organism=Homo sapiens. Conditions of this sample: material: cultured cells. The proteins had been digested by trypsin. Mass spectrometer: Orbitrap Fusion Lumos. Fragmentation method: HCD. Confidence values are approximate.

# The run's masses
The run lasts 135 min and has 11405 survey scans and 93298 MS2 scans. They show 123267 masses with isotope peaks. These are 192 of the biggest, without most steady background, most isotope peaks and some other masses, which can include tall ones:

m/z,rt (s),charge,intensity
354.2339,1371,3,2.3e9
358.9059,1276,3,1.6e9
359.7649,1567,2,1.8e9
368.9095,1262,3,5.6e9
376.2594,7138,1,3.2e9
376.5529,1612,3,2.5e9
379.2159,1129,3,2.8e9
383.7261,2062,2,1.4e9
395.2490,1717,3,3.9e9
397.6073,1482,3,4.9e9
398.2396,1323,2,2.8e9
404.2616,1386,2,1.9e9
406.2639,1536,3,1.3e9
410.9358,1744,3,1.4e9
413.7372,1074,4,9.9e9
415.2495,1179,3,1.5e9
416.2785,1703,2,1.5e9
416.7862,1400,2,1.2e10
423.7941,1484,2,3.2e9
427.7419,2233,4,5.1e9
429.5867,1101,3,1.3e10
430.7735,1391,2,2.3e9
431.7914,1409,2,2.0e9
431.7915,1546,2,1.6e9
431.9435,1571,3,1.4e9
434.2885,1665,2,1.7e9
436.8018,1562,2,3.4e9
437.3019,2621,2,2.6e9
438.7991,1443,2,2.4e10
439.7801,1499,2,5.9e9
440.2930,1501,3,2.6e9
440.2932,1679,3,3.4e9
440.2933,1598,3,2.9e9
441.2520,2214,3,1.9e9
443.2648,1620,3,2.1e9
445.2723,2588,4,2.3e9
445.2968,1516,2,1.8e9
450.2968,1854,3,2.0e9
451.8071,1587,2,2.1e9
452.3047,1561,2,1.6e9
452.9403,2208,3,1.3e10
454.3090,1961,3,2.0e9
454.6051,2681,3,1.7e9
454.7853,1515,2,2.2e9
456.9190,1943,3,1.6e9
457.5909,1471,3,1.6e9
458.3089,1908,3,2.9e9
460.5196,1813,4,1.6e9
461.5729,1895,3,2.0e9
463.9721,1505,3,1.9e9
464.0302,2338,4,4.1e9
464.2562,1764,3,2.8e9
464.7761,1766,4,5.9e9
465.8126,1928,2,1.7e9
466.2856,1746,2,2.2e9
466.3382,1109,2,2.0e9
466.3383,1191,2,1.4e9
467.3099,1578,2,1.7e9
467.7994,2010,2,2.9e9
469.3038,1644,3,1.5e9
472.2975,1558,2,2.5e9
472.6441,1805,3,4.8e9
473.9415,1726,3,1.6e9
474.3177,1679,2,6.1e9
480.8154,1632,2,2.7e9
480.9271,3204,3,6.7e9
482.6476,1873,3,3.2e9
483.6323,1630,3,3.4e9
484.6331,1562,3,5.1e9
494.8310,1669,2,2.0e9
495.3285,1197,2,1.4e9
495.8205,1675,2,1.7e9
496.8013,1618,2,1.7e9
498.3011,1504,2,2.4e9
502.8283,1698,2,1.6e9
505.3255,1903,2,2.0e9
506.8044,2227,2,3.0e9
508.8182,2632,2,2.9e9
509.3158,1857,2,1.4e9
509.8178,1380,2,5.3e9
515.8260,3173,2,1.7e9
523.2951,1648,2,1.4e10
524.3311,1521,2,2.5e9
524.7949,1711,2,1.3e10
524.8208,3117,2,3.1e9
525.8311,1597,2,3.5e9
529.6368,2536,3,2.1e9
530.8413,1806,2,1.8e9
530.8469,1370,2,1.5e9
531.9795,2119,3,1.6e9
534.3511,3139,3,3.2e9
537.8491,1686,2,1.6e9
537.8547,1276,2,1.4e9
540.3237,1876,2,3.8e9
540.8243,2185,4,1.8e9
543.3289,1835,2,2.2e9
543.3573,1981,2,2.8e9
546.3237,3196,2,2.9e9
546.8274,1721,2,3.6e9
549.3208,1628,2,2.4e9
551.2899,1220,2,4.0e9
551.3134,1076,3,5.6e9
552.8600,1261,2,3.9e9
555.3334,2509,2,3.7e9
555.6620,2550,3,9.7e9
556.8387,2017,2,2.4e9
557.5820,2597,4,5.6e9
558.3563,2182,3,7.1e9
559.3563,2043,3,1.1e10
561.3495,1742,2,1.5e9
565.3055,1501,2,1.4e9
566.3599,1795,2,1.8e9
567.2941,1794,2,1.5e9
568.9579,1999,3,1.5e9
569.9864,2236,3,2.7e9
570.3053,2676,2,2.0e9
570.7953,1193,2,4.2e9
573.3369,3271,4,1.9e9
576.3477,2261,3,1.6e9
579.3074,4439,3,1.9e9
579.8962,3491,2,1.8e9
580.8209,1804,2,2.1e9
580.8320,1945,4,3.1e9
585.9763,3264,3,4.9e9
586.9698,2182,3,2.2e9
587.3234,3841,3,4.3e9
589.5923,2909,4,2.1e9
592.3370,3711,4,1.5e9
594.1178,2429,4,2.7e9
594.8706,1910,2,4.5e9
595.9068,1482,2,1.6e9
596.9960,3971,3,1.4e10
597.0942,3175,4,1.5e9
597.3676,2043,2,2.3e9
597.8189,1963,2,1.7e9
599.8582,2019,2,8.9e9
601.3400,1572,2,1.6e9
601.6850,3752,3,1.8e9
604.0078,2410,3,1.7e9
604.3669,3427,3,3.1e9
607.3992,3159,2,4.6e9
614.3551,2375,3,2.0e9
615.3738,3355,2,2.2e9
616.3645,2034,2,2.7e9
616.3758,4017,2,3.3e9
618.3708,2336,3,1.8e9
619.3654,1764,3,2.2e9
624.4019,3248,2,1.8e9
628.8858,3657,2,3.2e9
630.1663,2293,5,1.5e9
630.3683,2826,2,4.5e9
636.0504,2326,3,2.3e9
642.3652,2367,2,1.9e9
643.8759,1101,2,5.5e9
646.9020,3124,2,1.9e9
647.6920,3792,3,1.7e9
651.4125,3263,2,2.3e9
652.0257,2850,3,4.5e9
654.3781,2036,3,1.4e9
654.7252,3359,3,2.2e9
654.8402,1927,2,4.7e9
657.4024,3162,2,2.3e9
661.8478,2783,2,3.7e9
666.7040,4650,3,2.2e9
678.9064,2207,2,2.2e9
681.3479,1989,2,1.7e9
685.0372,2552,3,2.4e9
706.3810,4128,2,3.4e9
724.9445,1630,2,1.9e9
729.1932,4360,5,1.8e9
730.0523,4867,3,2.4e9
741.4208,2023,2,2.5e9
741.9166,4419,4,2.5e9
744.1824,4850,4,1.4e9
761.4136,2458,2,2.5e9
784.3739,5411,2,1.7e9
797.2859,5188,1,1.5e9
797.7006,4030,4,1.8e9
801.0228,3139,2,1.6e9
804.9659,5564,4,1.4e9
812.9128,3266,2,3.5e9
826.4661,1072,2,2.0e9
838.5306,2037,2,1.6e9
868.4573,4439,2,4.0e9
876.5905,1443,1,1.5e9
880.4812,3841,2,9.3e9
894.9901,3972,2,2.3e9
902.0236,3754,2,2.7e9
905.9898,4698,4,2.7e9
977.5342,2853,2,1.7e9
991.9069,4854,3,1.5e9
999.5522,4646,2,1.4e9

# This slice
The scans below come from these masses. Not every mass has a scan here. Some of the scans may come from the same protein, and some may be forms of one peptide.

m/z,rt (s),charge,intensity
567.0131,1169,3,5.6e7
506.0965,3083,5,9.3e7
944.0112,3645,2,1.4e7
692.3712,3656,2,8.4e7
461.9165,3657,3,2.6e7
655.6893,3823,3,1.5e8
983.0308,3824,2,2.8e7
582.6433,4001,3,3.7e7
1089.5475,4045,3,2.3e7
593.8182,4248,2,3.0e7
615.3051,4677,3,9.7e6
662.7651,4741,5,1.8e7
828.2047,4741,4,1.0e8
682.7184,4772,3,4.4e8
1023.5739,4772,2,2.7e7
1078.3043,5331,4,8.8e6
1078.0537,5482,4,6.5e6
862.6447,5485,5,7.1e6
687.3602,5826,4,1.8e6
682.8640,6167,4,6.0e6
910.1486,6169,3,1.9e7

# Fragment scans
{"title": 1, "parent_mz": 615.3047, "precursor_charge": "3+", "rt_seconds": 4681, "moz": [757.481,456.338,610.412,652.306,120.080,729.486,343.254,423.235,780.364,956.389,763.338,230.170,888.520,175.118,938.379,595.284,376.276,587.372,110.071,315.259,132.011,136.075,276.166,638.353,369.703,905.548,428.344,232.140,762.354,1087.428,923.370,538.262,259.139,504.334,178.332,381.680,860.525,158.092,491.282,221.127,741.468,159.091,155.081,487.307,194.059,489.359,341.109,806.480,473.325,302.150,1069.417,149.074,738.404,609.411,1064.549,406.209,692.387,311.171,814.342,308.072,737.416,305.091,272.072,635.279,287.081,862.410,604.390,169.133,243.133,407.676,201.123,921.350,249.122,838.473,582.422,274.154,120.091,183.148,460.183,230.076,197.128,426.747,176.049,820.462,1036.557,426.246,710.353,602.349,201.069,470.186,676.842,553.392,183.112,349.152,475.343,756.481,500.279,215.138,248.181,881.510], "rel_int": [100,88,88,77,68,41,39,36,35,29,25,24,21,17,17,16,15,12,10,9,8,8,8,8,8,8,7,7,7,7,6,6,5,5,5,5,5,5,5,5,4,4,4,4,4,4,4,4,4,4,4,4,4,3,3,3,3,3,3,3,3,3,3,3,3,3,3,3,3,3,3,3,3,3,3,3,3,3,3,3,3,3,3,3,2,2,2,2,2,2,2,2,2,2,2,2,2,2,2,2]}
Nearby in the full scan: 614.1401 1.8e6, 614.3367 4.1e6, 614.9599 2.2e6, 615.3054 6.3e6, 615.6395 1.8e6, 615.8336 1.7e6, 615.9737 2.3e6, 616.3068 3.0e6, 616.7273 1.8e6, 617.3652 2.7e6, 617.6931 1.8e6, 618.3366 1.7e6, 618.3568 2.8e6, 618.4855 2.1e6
Possible identities:
1) [+229.1629]-IIPGFM[+15.9949]C[+57.0215]QGGDFTR, probability 99%
Fragment annotation: 175.12 (y1), 276.17 (y2), 423.24 (y3), 538.26 (y4), 595.28 (y5), 652.31 (y6), 780.36 (y7), 1087.43 (y9), 343.25 (b1), 456.34 (b2), 553.39 (b3), 610.41 (b4), 757.48 (b5), 1064.55 (b7), 158.09 (y1-NH3), 259.14 (y2-NH3), 406.21 (y3-NH3), 635.28 (y6-NH3), 762.35 (y7-H2O), 763.34 (y7-NH3), 381.68 (y7-H2O++), 923.37 (y8-NH3), 1069.42 (y9-H2O), 315.26 (a1), 428.34 (a2), 582.42 (a4), 729.49 (a5), 1036.56 (a7), 155.08 (internal-PG), 221.13 (internal-FT-CO), 230.08 (internal-GGD), 249.12 (internal-FT), 302.15 (internal-PGF), 308.07 (internal-M[+15.9949]C[+57.0215]), 120.08 (Imm-F), 230.17 (whole tag)

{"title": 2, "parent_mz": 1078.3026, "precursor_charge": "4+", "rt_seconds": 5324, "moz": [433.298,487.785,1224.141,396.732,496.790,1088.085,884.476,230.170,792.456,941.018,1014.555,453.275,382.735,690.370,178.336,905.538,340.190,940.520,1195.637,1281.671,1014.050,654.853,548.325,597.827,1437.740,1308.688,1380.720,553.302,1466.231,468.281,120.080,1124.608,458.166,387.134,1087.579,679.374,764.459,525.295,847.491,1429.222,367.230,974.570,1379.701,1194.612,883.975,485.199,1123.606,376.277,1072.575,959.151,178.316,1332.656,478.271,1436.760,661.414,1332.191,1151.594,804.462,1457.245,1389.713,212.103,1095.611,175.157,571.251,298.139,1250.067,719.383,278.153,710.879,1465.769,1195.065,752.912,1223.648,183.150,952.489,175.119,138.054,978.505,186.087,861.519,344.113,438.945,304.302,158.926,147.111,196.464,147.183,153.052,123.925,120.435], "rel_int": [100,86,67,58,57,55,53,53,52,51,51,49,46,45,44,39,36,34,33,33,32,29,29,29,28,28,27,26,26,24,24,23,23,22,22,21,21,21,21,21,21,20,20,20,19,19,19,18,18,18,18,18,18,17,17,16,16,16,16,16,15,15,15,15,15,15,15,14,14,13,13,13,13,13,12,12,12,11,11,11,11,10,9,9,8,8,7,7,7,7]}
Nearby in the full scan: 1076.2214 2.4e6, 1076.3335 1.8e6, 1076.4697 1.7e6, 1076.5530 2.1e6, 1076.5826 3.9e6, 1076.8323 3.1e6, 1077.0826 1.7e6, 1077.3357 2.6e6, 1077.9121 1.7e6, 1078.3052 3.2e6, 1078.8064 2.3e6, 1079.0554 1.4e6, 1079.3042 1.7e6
Possible identities:
1) [+229.1629]-HTGPGILSMANAGPNTN[+0.9840]GSQFFIC[+57.0215]TAK[+229.1629]TEWLDGK[+229.1629] with an M+1 precursor, probability 75%
2) [+229.1629]-HTGPGILSMANAGPN[+0.9840]TNGSQFFIC[+57.0215]TAK[+229.1629]TEWLDGK[+229.1629] with an M+1 precursor, probability 10%
3) other, probability 15%
Fragment annotation under the best match: 376.28 (y1), 433.30 (y2), 548.33 (y3), 661.41 (y4), 847.49 (y5), 883.98 (y11++), 940.52 (y12++), 1014.05 (y13++), 1087.58 (y14++), 1223.65 (y17++), 1465.77 (y22++), 367.23 (b1), 468.28 (b2), 525.30 (b3), 679.37 (b5), 340.19 (b5++), 792.46 (b6), 396.73 (b6++), 905.54 (b7), 453.28 (b7++), 496.79 (b8++), 1123.61 (b9), 597.83 (b10++), 1308.69 (b11), 654.85 (b11++), 690.37 (b12++), 1436.76 (b13), 1379.70 (y20-H2O++), 1457.25 (y22-NH3++), 974.57 (b8-H2O), 487.79 (b8-H2O++), 553.30 (b9-H2O++), 764.46 (a6), 186.09 (internal-AN), 212.10 (internal-PN), 485.20 (internal-PNTN[+0.9840]G), 120.08 (Imm-F), 230.17 (whole tag), 884.48 (y11++ iso1), 941.02 (y12++ iso1), 1014.56 (y13++ iso1), 1088.09 (y14++ iso1), 1124.61 (b9 iso1), 1224.14 (y17++ iso1)

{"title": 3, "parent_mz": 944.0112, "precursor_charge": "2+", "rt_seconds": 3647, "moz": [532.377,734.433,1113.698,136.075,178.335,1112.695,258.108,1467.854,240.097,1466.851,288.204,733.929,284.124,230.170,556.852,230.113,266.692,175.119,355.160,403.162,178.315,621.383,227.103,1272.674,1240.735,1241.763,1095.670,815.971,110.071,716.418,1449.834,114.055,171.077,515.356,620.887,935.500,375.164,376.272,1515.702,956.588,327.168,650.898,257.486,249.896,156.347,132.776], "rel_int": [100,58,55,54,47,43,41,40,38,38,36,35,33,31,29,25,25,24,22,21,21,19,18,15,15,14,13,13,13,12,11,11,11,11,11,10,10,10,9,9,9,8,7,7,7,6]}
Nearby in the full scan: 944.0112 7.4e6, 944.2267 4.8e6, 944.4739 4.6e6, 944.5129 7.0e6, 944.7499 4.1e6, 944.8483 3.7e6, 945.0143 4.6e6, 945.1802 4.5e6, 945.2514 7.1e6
Possible identities:
1) [+42.0106]-AGSYPEGAPAILADK[+229.1629]R, probability 99%
Fragment annotation: 175.12 (y1), 532.38 (y2), 1112.70 (y8), 556.85 (y8++), 620.89 (y10++), 1466.85 (y12), 733.93 (y12++), 114.06 (b1), 171.08 (b2), 258.11 (b3), 1095.67 (y8-NH3), 1449.83 (y12-NH3), 240.10 (b3-H2O), 403.16 (b4-H2O), 230.11 (a3), 935.50 (precursor-NH3++), 227.10 (internal-PE), 284.12 (internal-PEG), 355.16 (internal-PEGA), 136.08 (Imm-Y), 230.17 (whole tag), 734.43 (y12++ iso1), 1113.70 (y8 iso1), 1467.85 (y12 iso1)

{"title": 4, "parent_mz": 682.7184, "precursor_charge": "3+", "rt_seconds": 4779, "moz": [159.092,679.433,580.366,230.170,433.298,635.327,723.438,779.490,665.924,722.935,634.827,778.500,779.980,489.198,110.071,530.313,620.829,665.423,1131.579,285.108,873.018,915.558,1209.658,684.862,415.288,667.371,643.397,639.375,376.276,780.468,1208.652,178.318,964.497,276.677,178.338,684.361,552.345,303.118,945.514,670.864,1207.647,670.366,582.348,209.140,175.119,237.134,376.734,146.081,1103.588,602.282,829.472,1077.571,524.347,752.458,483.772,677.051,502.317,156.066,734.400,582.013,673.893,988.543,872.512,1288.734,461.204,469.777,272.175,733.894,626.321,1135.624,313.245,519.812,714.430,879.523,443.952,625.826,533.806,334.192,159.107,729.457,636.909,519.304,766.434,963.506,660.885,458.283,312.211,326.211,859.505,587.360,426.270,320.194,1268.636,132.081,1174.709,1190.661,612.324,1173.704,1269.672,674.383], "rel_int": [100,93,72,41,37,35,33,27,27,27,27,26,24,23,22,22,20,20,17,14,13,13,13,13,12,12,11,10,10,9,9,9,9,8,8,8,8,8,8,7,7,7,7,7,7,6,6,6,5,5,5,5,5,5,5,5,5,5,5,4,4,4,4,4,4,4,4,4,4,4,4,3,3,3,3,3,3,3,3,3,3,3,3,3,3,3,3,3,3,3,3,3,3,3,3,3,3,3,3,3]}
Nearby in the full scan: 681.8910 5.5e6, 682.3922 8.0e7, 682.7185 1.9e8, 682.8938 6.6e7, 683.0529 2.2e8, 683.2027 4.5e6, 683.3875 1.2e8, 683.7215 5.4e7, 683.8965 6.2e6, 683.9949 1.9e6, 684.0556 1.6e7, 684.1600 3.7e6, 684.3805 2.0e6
Possible identities:
1) [+229.1629]-TEWLDGK[+72.0211]HVVFGK[+229.1629], probability 70%
2) other, probability 30%
Fragment annotation: 376.28 (y1), 433.30 (y2), 580.37 (y3), 679.43 (y4), 778.50 (y5), 915.56 (y6), 458.28 (y6++), 1131.58 (b7), 1268.64 (b8), 634.83 (b8++), 684.36 (b9++), 733.89 (b10++), 415.29 (y2-H2O), 625.83 (b8-H2O++), 1103.59 (a7), 110.07 (Imm-H), 159.09 (Imm-W), 230.17 (whole tag), 635.33 (b8++ iso1), 684.86 (b9++ iso1), 734.40 (b10++ iso1)

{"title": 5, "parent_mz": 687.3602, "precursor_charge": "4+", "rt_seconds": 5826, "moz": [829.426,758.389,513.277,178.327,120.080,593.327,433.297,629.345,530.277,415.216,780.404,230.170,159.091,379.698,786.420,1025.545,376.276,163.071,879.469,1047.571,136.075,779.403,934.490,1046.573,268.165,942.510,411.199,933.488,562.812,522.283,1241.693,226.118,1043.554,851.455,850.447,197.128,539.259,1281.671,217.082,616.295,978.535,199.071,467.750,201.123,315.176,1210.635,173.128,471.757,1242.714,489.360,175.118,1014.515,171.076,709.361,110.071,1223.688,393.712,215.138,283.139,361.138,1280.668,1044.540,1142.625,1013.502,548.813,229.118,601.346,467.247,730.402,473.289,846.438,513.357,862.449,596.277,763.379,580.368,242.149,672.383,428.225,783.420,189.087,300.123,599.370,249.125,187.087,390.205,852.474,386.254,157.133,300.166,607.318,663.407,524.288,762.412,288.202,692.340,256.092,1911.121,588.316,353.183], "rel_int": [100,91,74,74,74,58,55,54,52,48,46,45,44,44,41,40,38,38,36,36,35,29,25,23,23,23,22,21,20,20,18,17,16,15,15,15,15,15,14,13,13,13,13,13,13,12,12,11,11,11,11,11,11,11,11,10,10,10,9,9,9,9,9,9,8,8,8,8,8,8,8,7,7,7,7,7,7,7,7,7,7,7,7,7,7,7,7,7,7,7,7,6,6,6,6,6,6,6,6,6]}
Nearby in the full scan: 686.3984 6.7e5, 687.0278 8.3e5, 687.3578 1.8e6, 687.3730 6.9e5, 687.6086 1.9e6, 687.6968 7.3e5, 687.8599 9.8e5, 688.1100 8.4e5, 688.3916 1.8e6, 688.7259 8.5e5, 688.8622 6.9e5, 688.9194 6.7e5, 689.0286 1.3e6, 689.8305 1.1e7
Possible identities:
1) [+229.1629]-GGGEVEALTVVPQGQQGLAVFTSESG, probability 90%
Fragment annotation: 163.07 (y2), 530.28 (b4), 629.35 (b5), 758.39 (b6), 829.43 (b7), 942.51 (b8), 1043.55 (b9), 1142.63 (b10), 1241.69 (b11), 361.14 (y4-H2O), 1025.55 (b9-H2O), 1223.69 (b11-H2O), 601.35 (a5), 242.15 (internal-GLA), 283.14 (internal-PQG), 411.20 (internal-PQGQ), 415.22 (internal-EALT), 539.26 (internal-PQGQQ), 596.28 (internal-PQGQQG), 120.08 (Imm-F), 230.17 (whole tag)

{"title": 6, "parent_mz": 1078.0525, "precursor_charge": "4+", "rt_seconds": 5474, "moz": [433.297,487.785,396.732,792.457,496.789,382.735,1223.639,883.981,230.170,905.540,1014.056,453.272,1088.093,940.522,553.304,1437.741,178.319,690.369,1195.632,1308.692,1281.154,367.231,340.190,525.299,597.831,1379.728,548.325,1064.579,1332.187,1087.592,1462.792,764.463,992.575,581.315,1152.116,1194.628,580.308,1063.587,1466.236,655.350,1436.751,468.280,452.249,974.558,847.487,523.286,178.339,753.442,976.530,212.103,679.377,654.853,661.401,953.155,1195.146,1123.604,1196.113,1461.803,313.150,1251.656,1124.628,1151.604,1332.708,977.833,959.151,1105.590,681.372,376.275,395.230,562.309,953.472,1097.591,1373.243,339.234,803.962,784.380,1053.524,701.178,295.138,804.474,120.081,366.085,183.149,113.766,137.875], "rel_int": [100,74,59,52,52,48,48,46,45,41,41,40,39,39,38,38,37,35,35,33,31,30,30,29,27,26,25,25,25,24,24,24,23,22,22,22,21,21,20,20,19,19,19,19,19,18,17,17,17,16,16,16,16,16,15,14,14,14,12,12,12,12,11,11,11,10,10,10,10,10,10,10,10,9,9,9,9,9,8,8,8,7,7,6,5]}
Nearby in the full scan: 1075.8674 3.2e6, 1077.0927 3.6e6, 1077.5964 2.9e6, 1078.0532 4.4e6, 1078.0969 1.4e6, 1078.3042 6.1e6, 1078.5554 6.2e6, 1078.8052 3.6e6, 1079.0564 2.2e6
Possible identities:
1) [+229.1629]-HTGPGILSMANAGPNTN[+0.9840]GSQFFIC[+57.0215]TAK[+229.1629]TEWLDGK[+229.1629], probability 85%
2) other, probability 15%
Fragment annotation: 376.28 (y1), 433.30 (y2), 548.33 (y3), 661.40 (y4), 847.49 (y5), 976.53 (y6), 753.44 (y9++), 803.96 (y10++), 883.98 (y11++), 940.52 (y12++), 1014.06 (y13++), 1087.59 (y14++), 1195.15 (y16++), 1223.64 (y17++), 1281.15 (y18++), 367.23 (b1), 468.28 (b2), 525.30 (b3), 679.38 (b5), 340.19 (b5++), 792.46 (b6), 396.73 (b6++), 905.54 (b7), 453.27 (b7++), 992.58 (b8), 496.79 (b8++), 1123.60 (b9), 562.31 (b9++), 597.83 (b10++), 1308.69 (b11), 654.85 (b11++), 1379.73 (b12), 690.37 (b12++), 1436.75 (b13), 974.56 (b8-H2O), 487.79 (b8-H2O++), 1105.59 (b9-H2O), 553.30 (b9-H2O++), 681.37 (b12-H2O++), 339.23 (a1), 764.46 (a6), 212.10 (internal-PN), 295.14 (internal-PNT-H2O), 313.15 (internal-PNT), 120.08 (Imm-F), 230.17 (whole tag), 655.35 (b11++ iso1), 1088.09 (y14++ iso1)

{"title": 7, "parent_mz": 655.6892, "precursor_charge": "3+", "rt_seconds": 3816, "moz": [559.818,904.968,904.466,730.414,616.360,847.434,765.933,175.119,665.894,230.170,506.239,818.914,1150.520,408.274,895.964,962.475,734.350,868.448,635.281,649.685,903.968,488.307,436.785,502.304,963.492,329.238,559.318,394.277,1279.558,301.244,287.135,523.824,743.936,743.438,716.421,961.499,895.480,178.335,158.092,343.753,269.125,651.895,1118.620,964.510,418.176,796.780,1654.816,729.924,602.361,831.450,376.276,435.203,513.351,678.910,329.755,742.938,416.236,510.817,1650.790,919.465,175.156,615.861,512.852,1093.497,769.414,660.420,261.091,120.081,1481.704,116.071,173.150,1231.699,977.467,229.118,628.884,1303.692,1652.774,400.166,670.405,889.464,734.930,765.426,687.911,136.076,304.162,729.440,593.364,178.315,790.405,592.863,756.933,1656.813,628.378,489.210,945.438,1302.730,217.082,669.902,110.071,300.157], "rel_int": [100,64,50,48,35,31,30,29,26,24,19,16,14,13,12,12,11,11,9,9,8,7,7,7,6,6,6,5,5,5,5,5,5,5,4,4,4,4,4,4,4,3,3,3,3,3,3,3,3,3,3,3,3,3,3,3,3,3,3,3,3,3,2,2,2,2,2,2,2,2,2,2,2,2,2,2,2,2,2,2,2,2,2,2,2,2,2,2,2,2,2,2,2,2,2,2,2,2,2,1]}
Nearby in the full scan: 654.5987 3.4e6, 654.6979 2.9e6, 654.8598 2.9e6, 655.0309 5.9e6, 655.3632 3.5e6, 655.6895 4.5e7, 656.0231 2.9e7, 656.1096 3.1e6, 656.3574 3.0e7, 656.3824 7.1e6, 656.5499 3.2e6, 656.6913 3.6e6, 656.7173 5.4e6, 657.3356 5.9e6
Possible identities:
1) [+229.1629]-VK[+229.1629]EGMN[+0.9840]IVEAMER, probability 99%
Fragment annotation: 175.12 (y1), 304.16 (y2), 435.20 (y3), 506.24 (y4), 635.28 (y5), 734.35 (y6), 847.43 (y7), 1093.50 (y9), 1150.52 (y10), 1279.56 (y11), 818.91 (y12++), 329.24 (b1), 343.75 (b2++), 408.27 (b3++), 436.79 (b4++), 502.30 (b5++), 1118.62 (b6), 559.82 (b6++), 616.36 (b7++), 665.89 (b8++), 730.41 (b9++), 765.93 (b10++), 831.45 (b11++), 158.09 (y1-NH3), 287.14 (y2-NH3), 418.18 (y3-NH3), 489.21 (y4-NH3), 945.44 (y8-NH3), 756.93 (b10-H2O++), 301.24 (a1), 649.69 (precursor-H2O+++), 229.12 (internal-N[+0.9840]I), 261.09 (internal-ME), 300.16 (internal-VEA), 230.17 (whole tag)

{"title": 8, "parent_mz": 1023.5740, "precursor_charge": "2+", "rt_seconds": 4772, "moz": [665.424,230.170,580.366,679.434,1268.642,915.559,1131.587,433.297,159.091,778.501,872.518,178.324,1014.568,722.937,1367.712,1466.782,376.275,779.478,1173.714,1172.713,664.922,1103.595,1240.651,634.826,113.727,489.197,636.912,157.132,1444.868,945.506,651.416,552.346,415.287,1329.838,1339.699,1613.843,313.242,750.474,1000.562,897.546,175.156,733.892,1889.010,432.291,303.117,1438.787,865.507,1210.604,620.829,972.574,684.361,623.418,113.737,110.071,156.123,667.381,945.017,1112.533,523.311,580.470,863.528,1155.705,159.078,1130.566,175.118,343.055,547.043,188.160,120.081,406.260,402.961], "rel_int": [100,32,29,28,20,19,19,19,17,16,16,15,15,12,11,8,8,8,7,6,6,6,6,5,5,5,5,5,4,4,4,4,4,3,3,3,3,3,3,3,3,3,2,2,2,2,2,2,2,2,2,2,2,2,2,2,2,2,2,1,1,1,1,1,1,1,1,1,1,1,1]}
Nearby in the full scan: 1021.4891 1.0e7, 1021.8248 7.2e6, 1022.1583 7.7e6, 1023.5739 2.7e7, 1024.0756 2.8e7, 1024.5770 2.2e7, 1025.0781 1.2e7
Possible identities:
1) [+229.1629]-TEWLDGK[+72.0211]HVVFGK[+229.1629], probability 75%
2) other, probability 25%
Fragment annotation: 376.28 (y1), 433.30 (y2), 580.37 (y3), 679.43 (y4), 778.50 (y5), 915.56 (y6), 1131.59 (b7), 1268.64 (b8), 634.83 (b8++), 1367.71 (b9), 684.36 (b9++), 1466.78 (b10), 733.89 (b10++), 1613.84 (b11), 415.29 (y2-H2O), 1103.60 (a7), 1240.65 (a8), 1438.79 (a10), 1014.57 (precursor-H2O++), 110.07 (Imm-H), 120.08 (Imm-F), 159.09 (Imm-W), 230.17 (whole tag)

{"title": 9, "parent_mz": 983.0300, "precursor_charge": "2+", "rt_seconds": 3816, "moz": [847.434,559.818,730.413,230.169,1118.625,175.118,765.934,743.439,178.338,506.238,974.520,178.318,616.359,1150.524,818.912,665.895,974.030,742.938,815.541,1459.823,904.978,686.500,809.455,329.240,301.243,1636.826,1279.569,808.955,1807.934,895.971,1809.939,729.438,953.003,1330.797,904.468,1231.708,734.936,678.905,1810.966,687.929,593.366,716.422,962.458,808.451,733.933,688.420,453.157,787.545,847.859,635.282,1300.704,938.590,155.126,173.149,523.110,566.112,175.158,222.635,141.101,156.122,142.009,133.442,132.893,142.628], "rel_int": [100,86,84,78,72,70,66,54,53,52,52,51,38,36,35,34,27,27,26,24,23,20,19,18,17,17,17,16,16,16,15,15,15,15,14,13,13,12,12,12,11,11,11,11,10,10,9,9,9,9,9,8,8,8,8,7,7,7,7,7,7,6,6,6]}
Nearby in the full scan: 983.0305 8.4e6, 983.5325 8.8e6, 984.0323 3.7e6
Same neutral mass as scan 7, at another charge and at about the same time. Recurring here: scan 7's b10++, y1, y4, y5, y7, y10, y11 and y12++.
Possible identities:
1) [+229.1629]-VK[+229.1629]EGMN[+0.9840]IVEAMER, probability 99%
Fragment annotation: 175.12 (y1), 506.24 (y4), 635.28 (y5), 847.43 (y7), 962.46 (y8), 1150.52 (y10), 1279.57 (y11), 1636.83 (y12), 818.91 (y12++), 329.24 (b1), 686.50 (b2), 815.54 (b3), 1118.63 (b6), 559.82 (b6++), 1231.71 (b7), 616.36 (b7++), 1330.80 (b8), 665.90 (b8++), 1459.82 (b9), 730.41 (b9++), 765.93 (b10++), 895.97 (b12++), 301.24 (a1), 787.55 (a3), 974.03 (precursor-H2O++), 974.52 (precursor-NH3++), 230.17 (whole tag)

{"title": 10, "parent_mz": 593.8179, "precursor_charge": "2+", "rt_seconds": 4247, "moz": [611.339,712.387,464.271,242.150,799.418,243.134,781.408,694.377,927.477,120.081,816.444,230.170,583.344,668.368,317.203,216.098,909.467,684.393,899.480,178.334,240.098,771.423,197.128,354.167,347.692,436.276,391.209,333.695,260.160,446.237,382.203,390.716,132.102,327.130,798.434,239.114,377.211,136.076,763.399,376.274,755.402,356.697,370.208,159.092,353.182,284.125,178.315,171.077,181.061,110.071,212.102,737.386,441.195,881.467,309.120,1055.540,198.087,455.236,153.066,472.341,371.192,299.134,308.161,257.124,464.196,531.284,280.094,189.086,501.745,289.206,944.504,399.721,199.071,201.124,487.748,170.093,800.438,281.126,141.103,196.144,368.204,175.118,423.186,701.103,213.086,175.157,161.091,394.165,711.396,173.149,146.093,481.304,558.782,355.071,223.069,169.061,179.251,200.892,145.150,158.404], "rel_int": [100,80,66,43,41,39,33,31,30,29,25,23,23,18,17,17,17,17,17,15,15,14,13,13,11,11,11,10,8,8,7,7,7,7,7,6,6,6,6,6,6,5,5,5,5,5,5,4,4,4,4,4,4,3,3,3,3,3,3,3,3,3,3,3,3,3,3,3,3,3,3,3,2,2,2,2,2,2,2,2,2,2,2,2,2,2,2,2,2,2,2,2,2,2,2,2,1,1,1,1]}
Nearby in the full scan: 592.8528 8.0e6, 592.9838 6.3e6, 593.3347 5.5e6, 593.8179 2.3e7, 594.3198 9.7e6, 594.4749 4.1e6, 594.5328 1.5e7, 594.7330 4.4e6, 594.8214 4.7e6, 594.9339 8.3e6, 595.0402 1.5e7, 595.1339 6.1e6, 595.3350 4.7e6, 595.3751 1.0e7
Possible identities:
1) [+229.1629]-SFFTSQQL, probability 99%
Fragment annotation: 132.10 (y1), 260.16 (y2), 317.20 (b1), 464.27 (b2), 611.34 (b3), 712.39 (b4), 799.42 (b5), 927.48 (b6), 1055.54 (b7), 242.15 (y2-H2O), 243.13 (y2-NH3), 370.21 (y3-H2O), 371.19 (y3-NH3), 694.38 (b4-H2O), 781.41 (b5-H2O), 909.47 (b6-H2O), 289.21 (a1), 436.28 (a2), 583.34 (a3), 684.39 (a4), 771.42 (a5), 899.48 (a6), 161.09 (internal-TS-CO), 171.08 (internal-TS-H2O), 189.09 (internal-TS), 198.09 (internal-SQ-H2O), 216.10 (internal-SQ), 257.12 (internal-QQ), 120.08 (Imm-F), 230.17 (whole tag)

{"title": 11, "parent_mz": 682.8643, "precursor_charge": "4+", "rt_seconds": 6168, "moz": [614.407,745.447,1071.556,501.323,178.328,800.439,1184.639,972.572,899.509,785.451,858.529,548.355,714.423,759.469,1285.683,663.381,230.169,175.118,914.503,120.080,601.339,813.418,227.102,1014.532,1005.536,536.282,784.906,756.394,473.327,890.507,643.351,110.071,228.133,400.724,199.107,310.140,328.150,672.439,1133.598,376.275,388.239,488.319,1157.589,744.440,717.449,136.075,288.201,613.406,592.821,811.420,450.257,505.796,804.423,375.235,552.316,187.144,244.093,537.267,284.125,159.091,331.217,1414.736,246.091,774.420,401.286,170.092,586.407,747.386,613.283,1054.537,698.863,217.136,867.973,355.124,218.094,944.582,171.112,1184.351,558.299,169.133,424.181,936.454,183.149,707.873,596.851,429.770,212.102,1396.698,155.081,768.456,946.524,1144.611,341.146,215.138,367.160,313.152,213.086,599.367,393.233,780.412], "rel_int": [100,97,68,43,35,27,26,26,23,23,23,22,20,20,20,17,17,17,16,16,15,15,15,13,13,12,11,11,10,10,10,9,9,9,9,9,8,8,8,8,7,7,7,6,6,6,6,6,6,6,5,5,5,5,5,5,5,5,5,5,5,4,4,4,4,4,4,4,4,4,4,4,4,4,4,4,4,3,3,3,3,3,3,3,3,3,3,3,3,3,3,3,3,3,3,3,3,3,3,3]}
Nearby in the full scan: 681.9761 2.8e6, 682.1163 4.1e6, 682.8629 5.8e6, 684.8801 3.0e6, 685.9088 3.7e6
Possible identities:
1) [+229.1629]-TGILMLNMGGPETLGDVHDFLLR, probability 99%
Fragment annotation: 175.12 (y1), 288.20 (y2), 401.29 (y3), 548.36 (y4), 663.38 (y5), 800.44 (y6), 400.72 (y6++), 899.51 (y7), 450.26 (y7++), 1014.53 (y8), 1071.56 (y9), 536.28 (y9++), 1184.64 (y10), 592.82 (y10++), 1285.68 (y11), 643.35 (y11++), 1414.74 (y12), 707.87 (y12++), 756.39 (y13++), 784.91 (y14++), 813.42 (y15++), 331.22 (b1), 388.24 (b2), 501.32 (b3), 614.41 (b4), 745.45 (b5), 858.53 (b6), 972.57 (b7), 1054.54 (y9-NH3), 698.86 (y12-H2O++), 747.39 (y13-H2O++), 473.33 (a3), 717.45 (a5), 944.58 (a7), 155.08 (internal-GP), 171.11 (internal-GI), 187.14 (internal-TL-CO), 199.11 (internal-PE-CO), 212.10 (internal-GGP), 215.14 (internal-TL), 218.09 (internal-NM-CO), 227.10 (internal-PE), 228.13 (internal-LN), 246.09 (internal-NM), 284.13 (internal-GPE), 310.14 (internal-PET-H2O), 328.15 (internal-PET), 341.15 (internal-GGPE), 613.28 (internal-PETLGD), 110.07 (Imm-H), 120.08 (Imm-F), 230.17 (whole tag)
Likely interfering peptide: [+229.1629]-EIEIAEQDMSALISLR, 3+, precursor 683.04. Ions: 375.24 (y3), 488.32 (y4), 601.34 (b3), 672.44 (y6), 714.42 (b4), 759.47 (y7), 890.51 (y8), 914.50 (b6), 1005.54 (y9), 1133.60 (y10), 1157.59 (b8)

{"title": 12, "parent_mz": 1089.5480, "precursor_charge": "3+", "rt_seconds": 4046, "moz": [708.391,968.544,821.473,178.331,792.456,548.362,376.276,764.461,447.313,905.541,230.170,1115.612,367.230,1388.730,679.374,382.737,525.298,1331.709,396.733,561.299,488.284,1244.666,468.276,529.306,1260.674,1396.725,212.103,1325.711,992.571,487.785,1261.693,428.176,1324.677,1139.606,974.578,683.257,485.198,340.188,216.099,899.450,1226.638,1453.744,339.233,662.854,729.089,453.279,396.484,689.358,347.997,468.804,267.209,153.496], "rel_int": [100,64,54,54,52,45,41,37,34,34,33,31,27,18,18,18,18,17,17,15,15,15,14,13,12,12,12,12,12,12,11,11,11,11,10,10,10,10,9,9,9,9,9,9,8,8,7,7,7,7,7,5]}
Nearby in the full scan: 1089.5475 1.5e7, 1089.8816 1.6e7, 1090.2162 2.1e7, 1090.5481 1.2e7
Against scan 6, the neutral mass is about 1042.56 Da lighter. Recurring here: scan 6's b5, b5++, b6, b6++, b7, b7++, b8 and y1.
Possible identities:
1) [+229.1629]-HTGPGILSM[+15.9949]ANAGPNTN[+0.9840]GSQFFIC[+57.0215]TAK[+229.1629], probability 55%
2) [+229.1629]-HTGPGILSM[+15.9949]ANAGPNTNGSQ[+0.9840]FFIC[+57.0215]TAK[+229.1629], probability 20%
3) [+229.1629]-HTGPGILSM[+15.9949]ANAGPN[+0.9840]TNGSQFFIC[+57.0215]TAK[+229.1629], probability 15%
Positional isomers that this scan does not fully resolve.
Fragment annotation under the best match: 376.28 (y1), 447.31 (y2), 548.36 (y3), 708.39 (y4), 821.47 (y5), 968.54 (y6), 1115.61 (y7), 367.23 (b1), 468.28 (b2), 525.30 (b3), 679.37 (b5), 340.19 (b5++), 792.46 (b6), 396.73 (b6++), 905.54 (b7), 453.28 (b7++), 992.57 (b8), 1139.61 (b9), 1324.68 (b11), 662.85 (b11++), 1226.64 (y8-NH3), 487.79 (b8-H2O++), 561.30 (b9-H2O++), 689.36 (b12-H2O++), 339.23 (a1), 764.46 (a6), 212.10 (internal-PN), 216.10 (internal-NT), 428.18 (internal-PNTN[+0.9840]), 485.20 (internal-PNTN[+0.9840]G), 230.17 (whole tag)

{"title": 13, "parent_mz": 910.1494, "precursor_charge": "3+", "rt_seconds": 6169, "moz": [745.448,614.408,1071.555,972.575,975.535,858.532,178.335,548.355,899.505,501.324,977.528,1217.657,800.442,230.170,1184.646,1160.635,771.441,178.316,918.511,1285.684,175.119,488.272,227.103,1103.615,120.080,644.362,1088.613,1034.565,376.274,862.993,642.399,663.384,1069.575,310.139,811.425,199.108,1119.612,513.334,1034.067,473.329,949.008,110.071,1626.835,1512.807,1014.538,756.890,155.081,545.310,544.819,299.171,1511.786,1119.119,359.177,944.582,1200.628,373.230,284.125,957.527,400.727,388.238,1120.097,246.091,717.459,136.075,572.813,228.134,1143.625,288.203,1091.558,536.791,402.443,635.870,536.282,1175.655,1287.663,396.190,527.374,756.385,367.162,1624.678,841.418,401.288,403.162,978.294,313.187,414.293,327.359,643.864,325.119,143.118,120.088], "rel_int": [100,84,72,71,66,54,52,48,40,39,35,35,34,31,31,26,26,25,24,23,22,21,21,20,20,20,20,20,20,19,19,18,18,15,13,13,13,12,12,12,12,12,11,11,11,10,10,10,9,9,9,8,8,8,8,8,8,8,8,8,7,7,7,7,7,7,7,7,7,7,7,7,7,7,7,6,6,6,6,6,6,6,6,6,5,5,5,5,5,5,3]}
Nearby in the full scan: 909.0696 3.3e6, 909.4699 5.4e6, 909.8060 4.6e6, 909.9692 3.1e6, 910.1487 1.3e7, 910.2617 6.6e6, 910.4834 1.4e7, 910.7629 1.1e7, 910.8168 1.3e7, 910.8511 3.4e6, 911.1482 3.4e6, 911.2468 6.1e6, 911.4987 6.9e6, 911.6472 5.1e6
Same neutral mass as scan 11, at another charge and at about the same time. Recurring here: that scan's y6, y6++, y7, y8, y9, y9++, y10 and y11.
Possible identities:
1) [+229.1629]-TGILMLNMGGPETLGDVHDFLLR, probability 99%
Fragment annotation: 175.12 (y1), 288.20 (y2), 401.29 (y3), 548.36 (y4), 663.38 (y5), 800.44 (y6), 400.73 (y6++), 899.51 (y7), 1014.54 (y8), 1071.56 (y9), 536.28 (y9++), 1184.65 (y10), 1285.68 (y11), 1511.79 (y13), 388.24 (b2), 501.32 (b3), 614.41 (b4), 745.45 (b5), 858.53 (b6), 972.58 (b7), 1103.62 (b8), 1160.64 (b9), 1217.66 (b10), 1200.63 (b10-NH3), 473.33 (a3), 944.58 (a7), 155.08 (internal-GP), 199.11 (internal-PE-CO), 227.10 (internal-PE), 228.13 (internal-LN), 246.09 (internal-NM), 284.13 (internal-GPE), 359.18 (internal-MLN), 110.07 (Imm-H), 120.08 (Imm-F), 230.17 (whole tag)

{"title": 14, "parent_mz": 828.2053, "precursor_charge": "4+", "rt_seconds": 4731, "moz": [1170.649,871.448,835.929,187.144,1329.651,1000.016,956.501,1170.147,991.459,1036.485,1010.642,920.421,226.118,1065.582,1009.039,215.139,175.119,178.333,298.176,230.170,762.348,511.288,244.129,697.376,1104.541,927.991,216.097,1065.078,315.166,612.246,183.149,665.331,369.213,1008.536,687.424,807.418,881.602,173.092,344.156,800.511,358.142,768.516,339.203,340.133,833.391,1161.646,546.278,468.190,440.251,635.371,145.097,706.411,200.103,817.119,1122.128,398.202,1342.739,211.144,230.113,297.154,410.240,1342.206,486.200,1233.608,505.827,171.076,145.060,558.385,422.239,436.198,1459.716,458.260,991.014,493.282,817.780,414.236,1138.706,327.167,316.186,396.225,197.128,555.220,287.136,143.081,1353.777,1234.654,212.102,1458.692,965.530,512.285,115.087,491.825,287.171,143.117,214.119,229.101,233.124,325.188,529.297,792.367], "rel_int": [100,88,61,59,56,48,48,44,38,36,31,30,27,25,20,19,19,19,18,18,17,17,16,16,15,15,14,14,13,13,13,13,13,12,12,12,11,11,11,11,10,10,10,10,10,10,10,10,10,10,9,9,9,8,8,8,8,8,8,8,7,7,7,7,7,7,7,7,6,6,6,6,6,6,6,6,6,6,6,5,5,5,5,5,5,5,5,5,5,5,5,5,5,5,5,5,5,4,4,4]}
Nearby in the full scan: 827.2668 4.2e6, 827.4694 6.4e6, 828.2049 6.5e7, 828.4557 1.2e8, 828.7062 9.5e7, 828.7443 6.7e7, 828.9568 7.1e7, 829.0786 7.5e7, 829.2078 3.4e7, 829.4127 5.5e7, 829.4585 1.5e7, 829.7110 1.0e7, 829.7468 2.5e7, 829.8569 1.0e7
Possible identities:
1) TLTAAAVSGAQPILSK[+229.1629]LEPQIASASEYAHR, probability 99%
Fragment annotation: 175.12 (y1), 546.28 (y4), 762.35 (y6), 833.39 (y7), 920.42 (y8), 991.46 (y9), 1104.54 (y10), 1329.65 (y12), 665.33 (y12++), 1458.69 (y13), 1008.54 (y16++), 1065.08 (y17++), 1170.15 (y19++), 215.14 (b2), 316.19 (b3), 458.26 (b5), 529.30 (b6), 956.50 (y15-NH3++), 1000.02 (y16-NH3++), 197.13 (b2-H2O), 298.18 (b3-H2O), 369.21 (b4-H2O), 440.25 (b5-H2O), 511.29 (b6-H2O), 187.14 (a2), 212.10 (internal-ASA-H2O), 214.12 (internal-AAA), 216.10 (internal-SGA), 226.12 (internal-TAA-H2O), 230.11 (internal-ASA), 244.13 (internal-TAA), 297.15 (internal-AQP), 315.17 (internal-TAAA), 339.20 (internal-QPI), 344.16 (internal-SGAQ), 410.24 (internal-AQPI), 687.42 (internal-SK[+229.1629]LE), 768.52 (internal-PILSK[+229.1629]), 881.60 (internal-PILSK[+229.1629]L), 230.17 (whole tag), 1009.04 (y16++ iso1), 1065.58 (y17++ iso1), 1170.65 (y19++ iso1)

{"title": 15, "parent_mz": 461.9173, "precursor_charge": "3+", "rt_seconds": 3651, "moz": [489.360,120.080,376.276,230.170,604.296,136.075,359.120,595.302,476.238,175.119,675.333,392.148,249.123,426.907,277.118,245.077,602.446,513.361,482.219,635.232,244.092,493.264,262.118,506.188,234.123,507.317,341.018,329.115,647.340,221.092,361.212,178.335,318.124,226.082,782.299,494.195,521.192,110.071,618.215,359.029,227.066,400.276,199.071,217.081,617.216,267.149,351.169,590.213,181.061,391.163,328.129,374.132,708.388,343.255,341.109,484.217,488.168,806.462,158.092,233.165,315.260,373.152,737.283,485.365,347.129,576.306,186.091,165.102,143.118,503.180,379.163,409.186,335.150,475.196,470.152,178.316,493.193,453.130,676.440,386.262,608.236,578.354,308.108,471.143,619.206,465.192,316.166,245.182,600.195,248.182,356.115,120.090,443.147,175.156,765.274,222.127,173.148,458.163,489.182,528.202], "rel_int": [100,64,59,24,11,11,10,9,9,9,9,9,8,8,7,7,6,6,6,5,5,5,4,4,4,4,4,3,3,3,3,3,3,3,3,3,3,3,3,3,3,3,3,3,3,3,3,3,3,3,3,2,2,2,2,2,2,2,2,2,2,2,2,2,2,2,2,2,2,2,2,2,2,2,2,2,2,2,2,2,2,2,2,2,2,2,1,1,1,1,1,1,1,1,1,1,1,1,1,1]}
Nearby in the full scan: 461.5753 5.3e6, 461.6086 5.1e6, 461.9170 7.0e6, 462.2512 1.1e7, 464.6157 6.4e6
Possible identities:
1) FEDENFILK[+229.1629], probability 99%
Fragment annotation: 376.28 (y1), 489.36 (y2), 245.18 (y2++), 602.45 (y3), 277.12 (b2), 392.15 (b3), 521.19 (b4), 635.23 (b5), 782.30 (b6), 374.13 (b3-H2O), 503.18 (b4-H2O), 617.22 (b5-H2O), 765.27 (b6-NH3), 249.12 (a2), 493.19 (a4), 217.08 (internal-ED-CO), 226.08 (internal-EN-H2O), 227.07 (internal-ED-H2O), 234.12 (internal-NF-CO), 244.09 (internal-EN), 245.08 (internal-ED), 262.12 (internal-NF), 341.11 (internal-DEN-H2O), 359.12 (internal-DEN), 373.15 (internal-ENF-H2O), 391.16 (internal-ENF), 506.19 (internal-DENF), 120.08 (Imm-F), 230.17 (whole tag)

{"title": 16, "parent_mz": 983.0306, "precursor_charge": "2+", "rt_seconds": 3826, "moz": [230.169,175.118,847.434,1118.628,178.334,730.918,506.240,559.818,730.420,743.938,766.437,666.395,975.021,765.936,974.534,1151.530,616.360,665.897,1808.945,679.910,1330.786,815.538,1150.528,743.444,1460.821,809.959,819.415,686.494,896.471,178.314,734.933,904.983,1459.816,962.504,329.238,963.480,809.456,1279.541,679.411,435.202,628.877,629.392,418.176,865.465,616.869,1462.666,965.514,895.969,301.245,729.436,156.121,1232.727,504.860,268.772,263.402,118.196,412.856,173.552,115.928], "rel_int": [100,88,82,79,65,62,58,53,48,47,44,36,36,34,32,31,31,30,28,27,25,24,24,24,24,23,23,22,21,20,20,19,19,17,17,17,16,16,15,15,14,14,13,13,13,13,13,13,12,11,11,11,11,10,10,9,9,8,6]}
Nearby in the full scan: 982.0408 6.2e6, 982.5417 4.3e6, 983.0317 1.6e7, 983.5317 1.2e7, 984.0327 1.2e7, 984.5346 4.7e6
Same neutral mass as scan 7, at another charge and at about the same time. The peaks in common include that scan's b9++, b10++, y1, y3, y4, y7, y10 and y11.
Possible identities:
1) [+229.1629]-VK[+229.1629]EGMN[+0.9840]IVEAMER, probability 99%
Fragment annotation: 175.12 (y1), 435.20 (y3), 506.24 (y4), 847.43 (y7), 1150.53 (y10), 1279.54 (y11), 329.24 (b1), 686.49 (b2), 815.54 (b3), 1118.63 (b6), 559.82 (b6++), 616.36 (b7++), 1330.79 (b8), 665.90 (b8++), 1459.82 (b9), 730.42 (b9++), 765.94 (b10++), 895.97 (b12++), 418.18 (y3-NH3), 301.25 (a1), 974.53 (precursor-NH3++), 230.17 (whole tag), 666.40 (b8++ iso1), 730.92 (b9++ iso1), 766.44 (b10++ iso1), 896.47 (b12++ iso1), 1151.53 (y10 iso1), 1460.82 (b9 iso1)

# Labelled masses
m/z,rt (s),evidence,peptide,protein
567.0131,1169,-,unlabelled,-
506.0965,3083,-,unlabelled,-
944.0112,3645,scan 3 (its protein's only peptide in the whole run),[+42.0106]-AGSYPEGAPAILADK[+229.1629]R,METTL2B (rests on one peptide)
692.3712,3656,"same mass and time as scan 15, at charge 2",FEDENFILK[+229.1629],PPIA
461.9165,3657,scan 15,FEDENFILK[+229.1629],PPIA
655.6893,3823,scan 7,[+229.1629]-VK[+229.1629]EGMN[+0.9840]IVEAMER,PPIA
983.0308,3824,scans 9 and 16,[+229.1629]-VK[+229.1629]EGMN[+0.9840]IVEAMER,PPIA
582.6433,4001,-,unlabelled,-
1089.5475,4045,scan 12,[+229.1629]-HTGPGILSM[+15.9949]ANAGPNTN[+0.9840]GSQFFIC[+57.0215]TAK[+229.1629] (site uncertain),PPIA
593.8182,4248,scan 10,[+229.1629]-SFFTSQQL,FECH
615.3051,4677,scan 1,[+229.1629]-IIPGFM[+15.9949]C[+57.0215]QGGDFTR,PPIA (or a close relative)
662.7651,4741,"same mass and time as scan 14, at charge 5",TLTAAAVSGAQPILSK[+229.1629]LEPQIASASEYAHR,PLIN3
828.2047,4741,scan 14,TLTAAAVSGAQPILSK[+229.1629]LEPQIASASEYAHR,PLIN3
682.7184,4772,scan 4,[+229.1629]-TEWLDGK[+72.0211]HVVFGK[+229.1629] (uncertain),"PPIA, if the peptide is right"
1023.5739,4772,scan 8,[+229.1629]-TEWLDGK[+72.0211]HVVFGK[+229.1629] (uncertain),"PPIA, if the peptide is right"
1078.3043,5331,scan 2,[+229.1629]-HTGPGILSMANAGPNTN[+0.9840]GSQFFIC[+57.0215]TAK[+229.1629]TEWLDGK[+229.1629] with an M+1 precursor (uncertain),PPIA
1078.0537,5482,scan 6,[+229.1629]-HTGPGILSMANAGPNTN[+0.9840]GSQFFIC[+57.0215]TAK[+229.1629]TEWLDGK[+229.1629],PPIA
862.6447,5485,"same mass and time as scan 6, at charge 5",[+229.1629]-HTGPGILSMANAGPNTN[+0.9840]GSQFFIC[+57.0215]TAK[+229.1629]TEWLDGK[+229.1629],PPIA
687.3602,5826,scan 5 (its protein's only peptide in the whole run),[+229.1629]-GGGEVEALTVVPQGQQGLAVFTSESG,IFI35 (rests on one peptide)
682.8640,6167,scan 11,[+229.1629]-TGILMLNMGGPETLGDVHDFLLR,FECH
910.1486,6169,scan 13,[+229.1629]-TGILMLNMGGPETLGDVHDFLLR,FECH

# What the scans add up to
- Scans 1, 2, 6, 7, 9, 12, 15 and 16: 5 peptides of Peptidyl-prolyl cis-trans isomerase A (PPIA, P62937). These scans cover residues 56-69, 83-125 and 132-144 of its 165 residues. 1 of the peptides could also come from a close relative. Scans 4 and 8 may belong here too.
- Scans 10, 11 and 13: 2 peptides of Ferrochelatase, mitochondrial (FECH, P22830). These scans cover residues 69-91 and 416-423 of its 423 residues.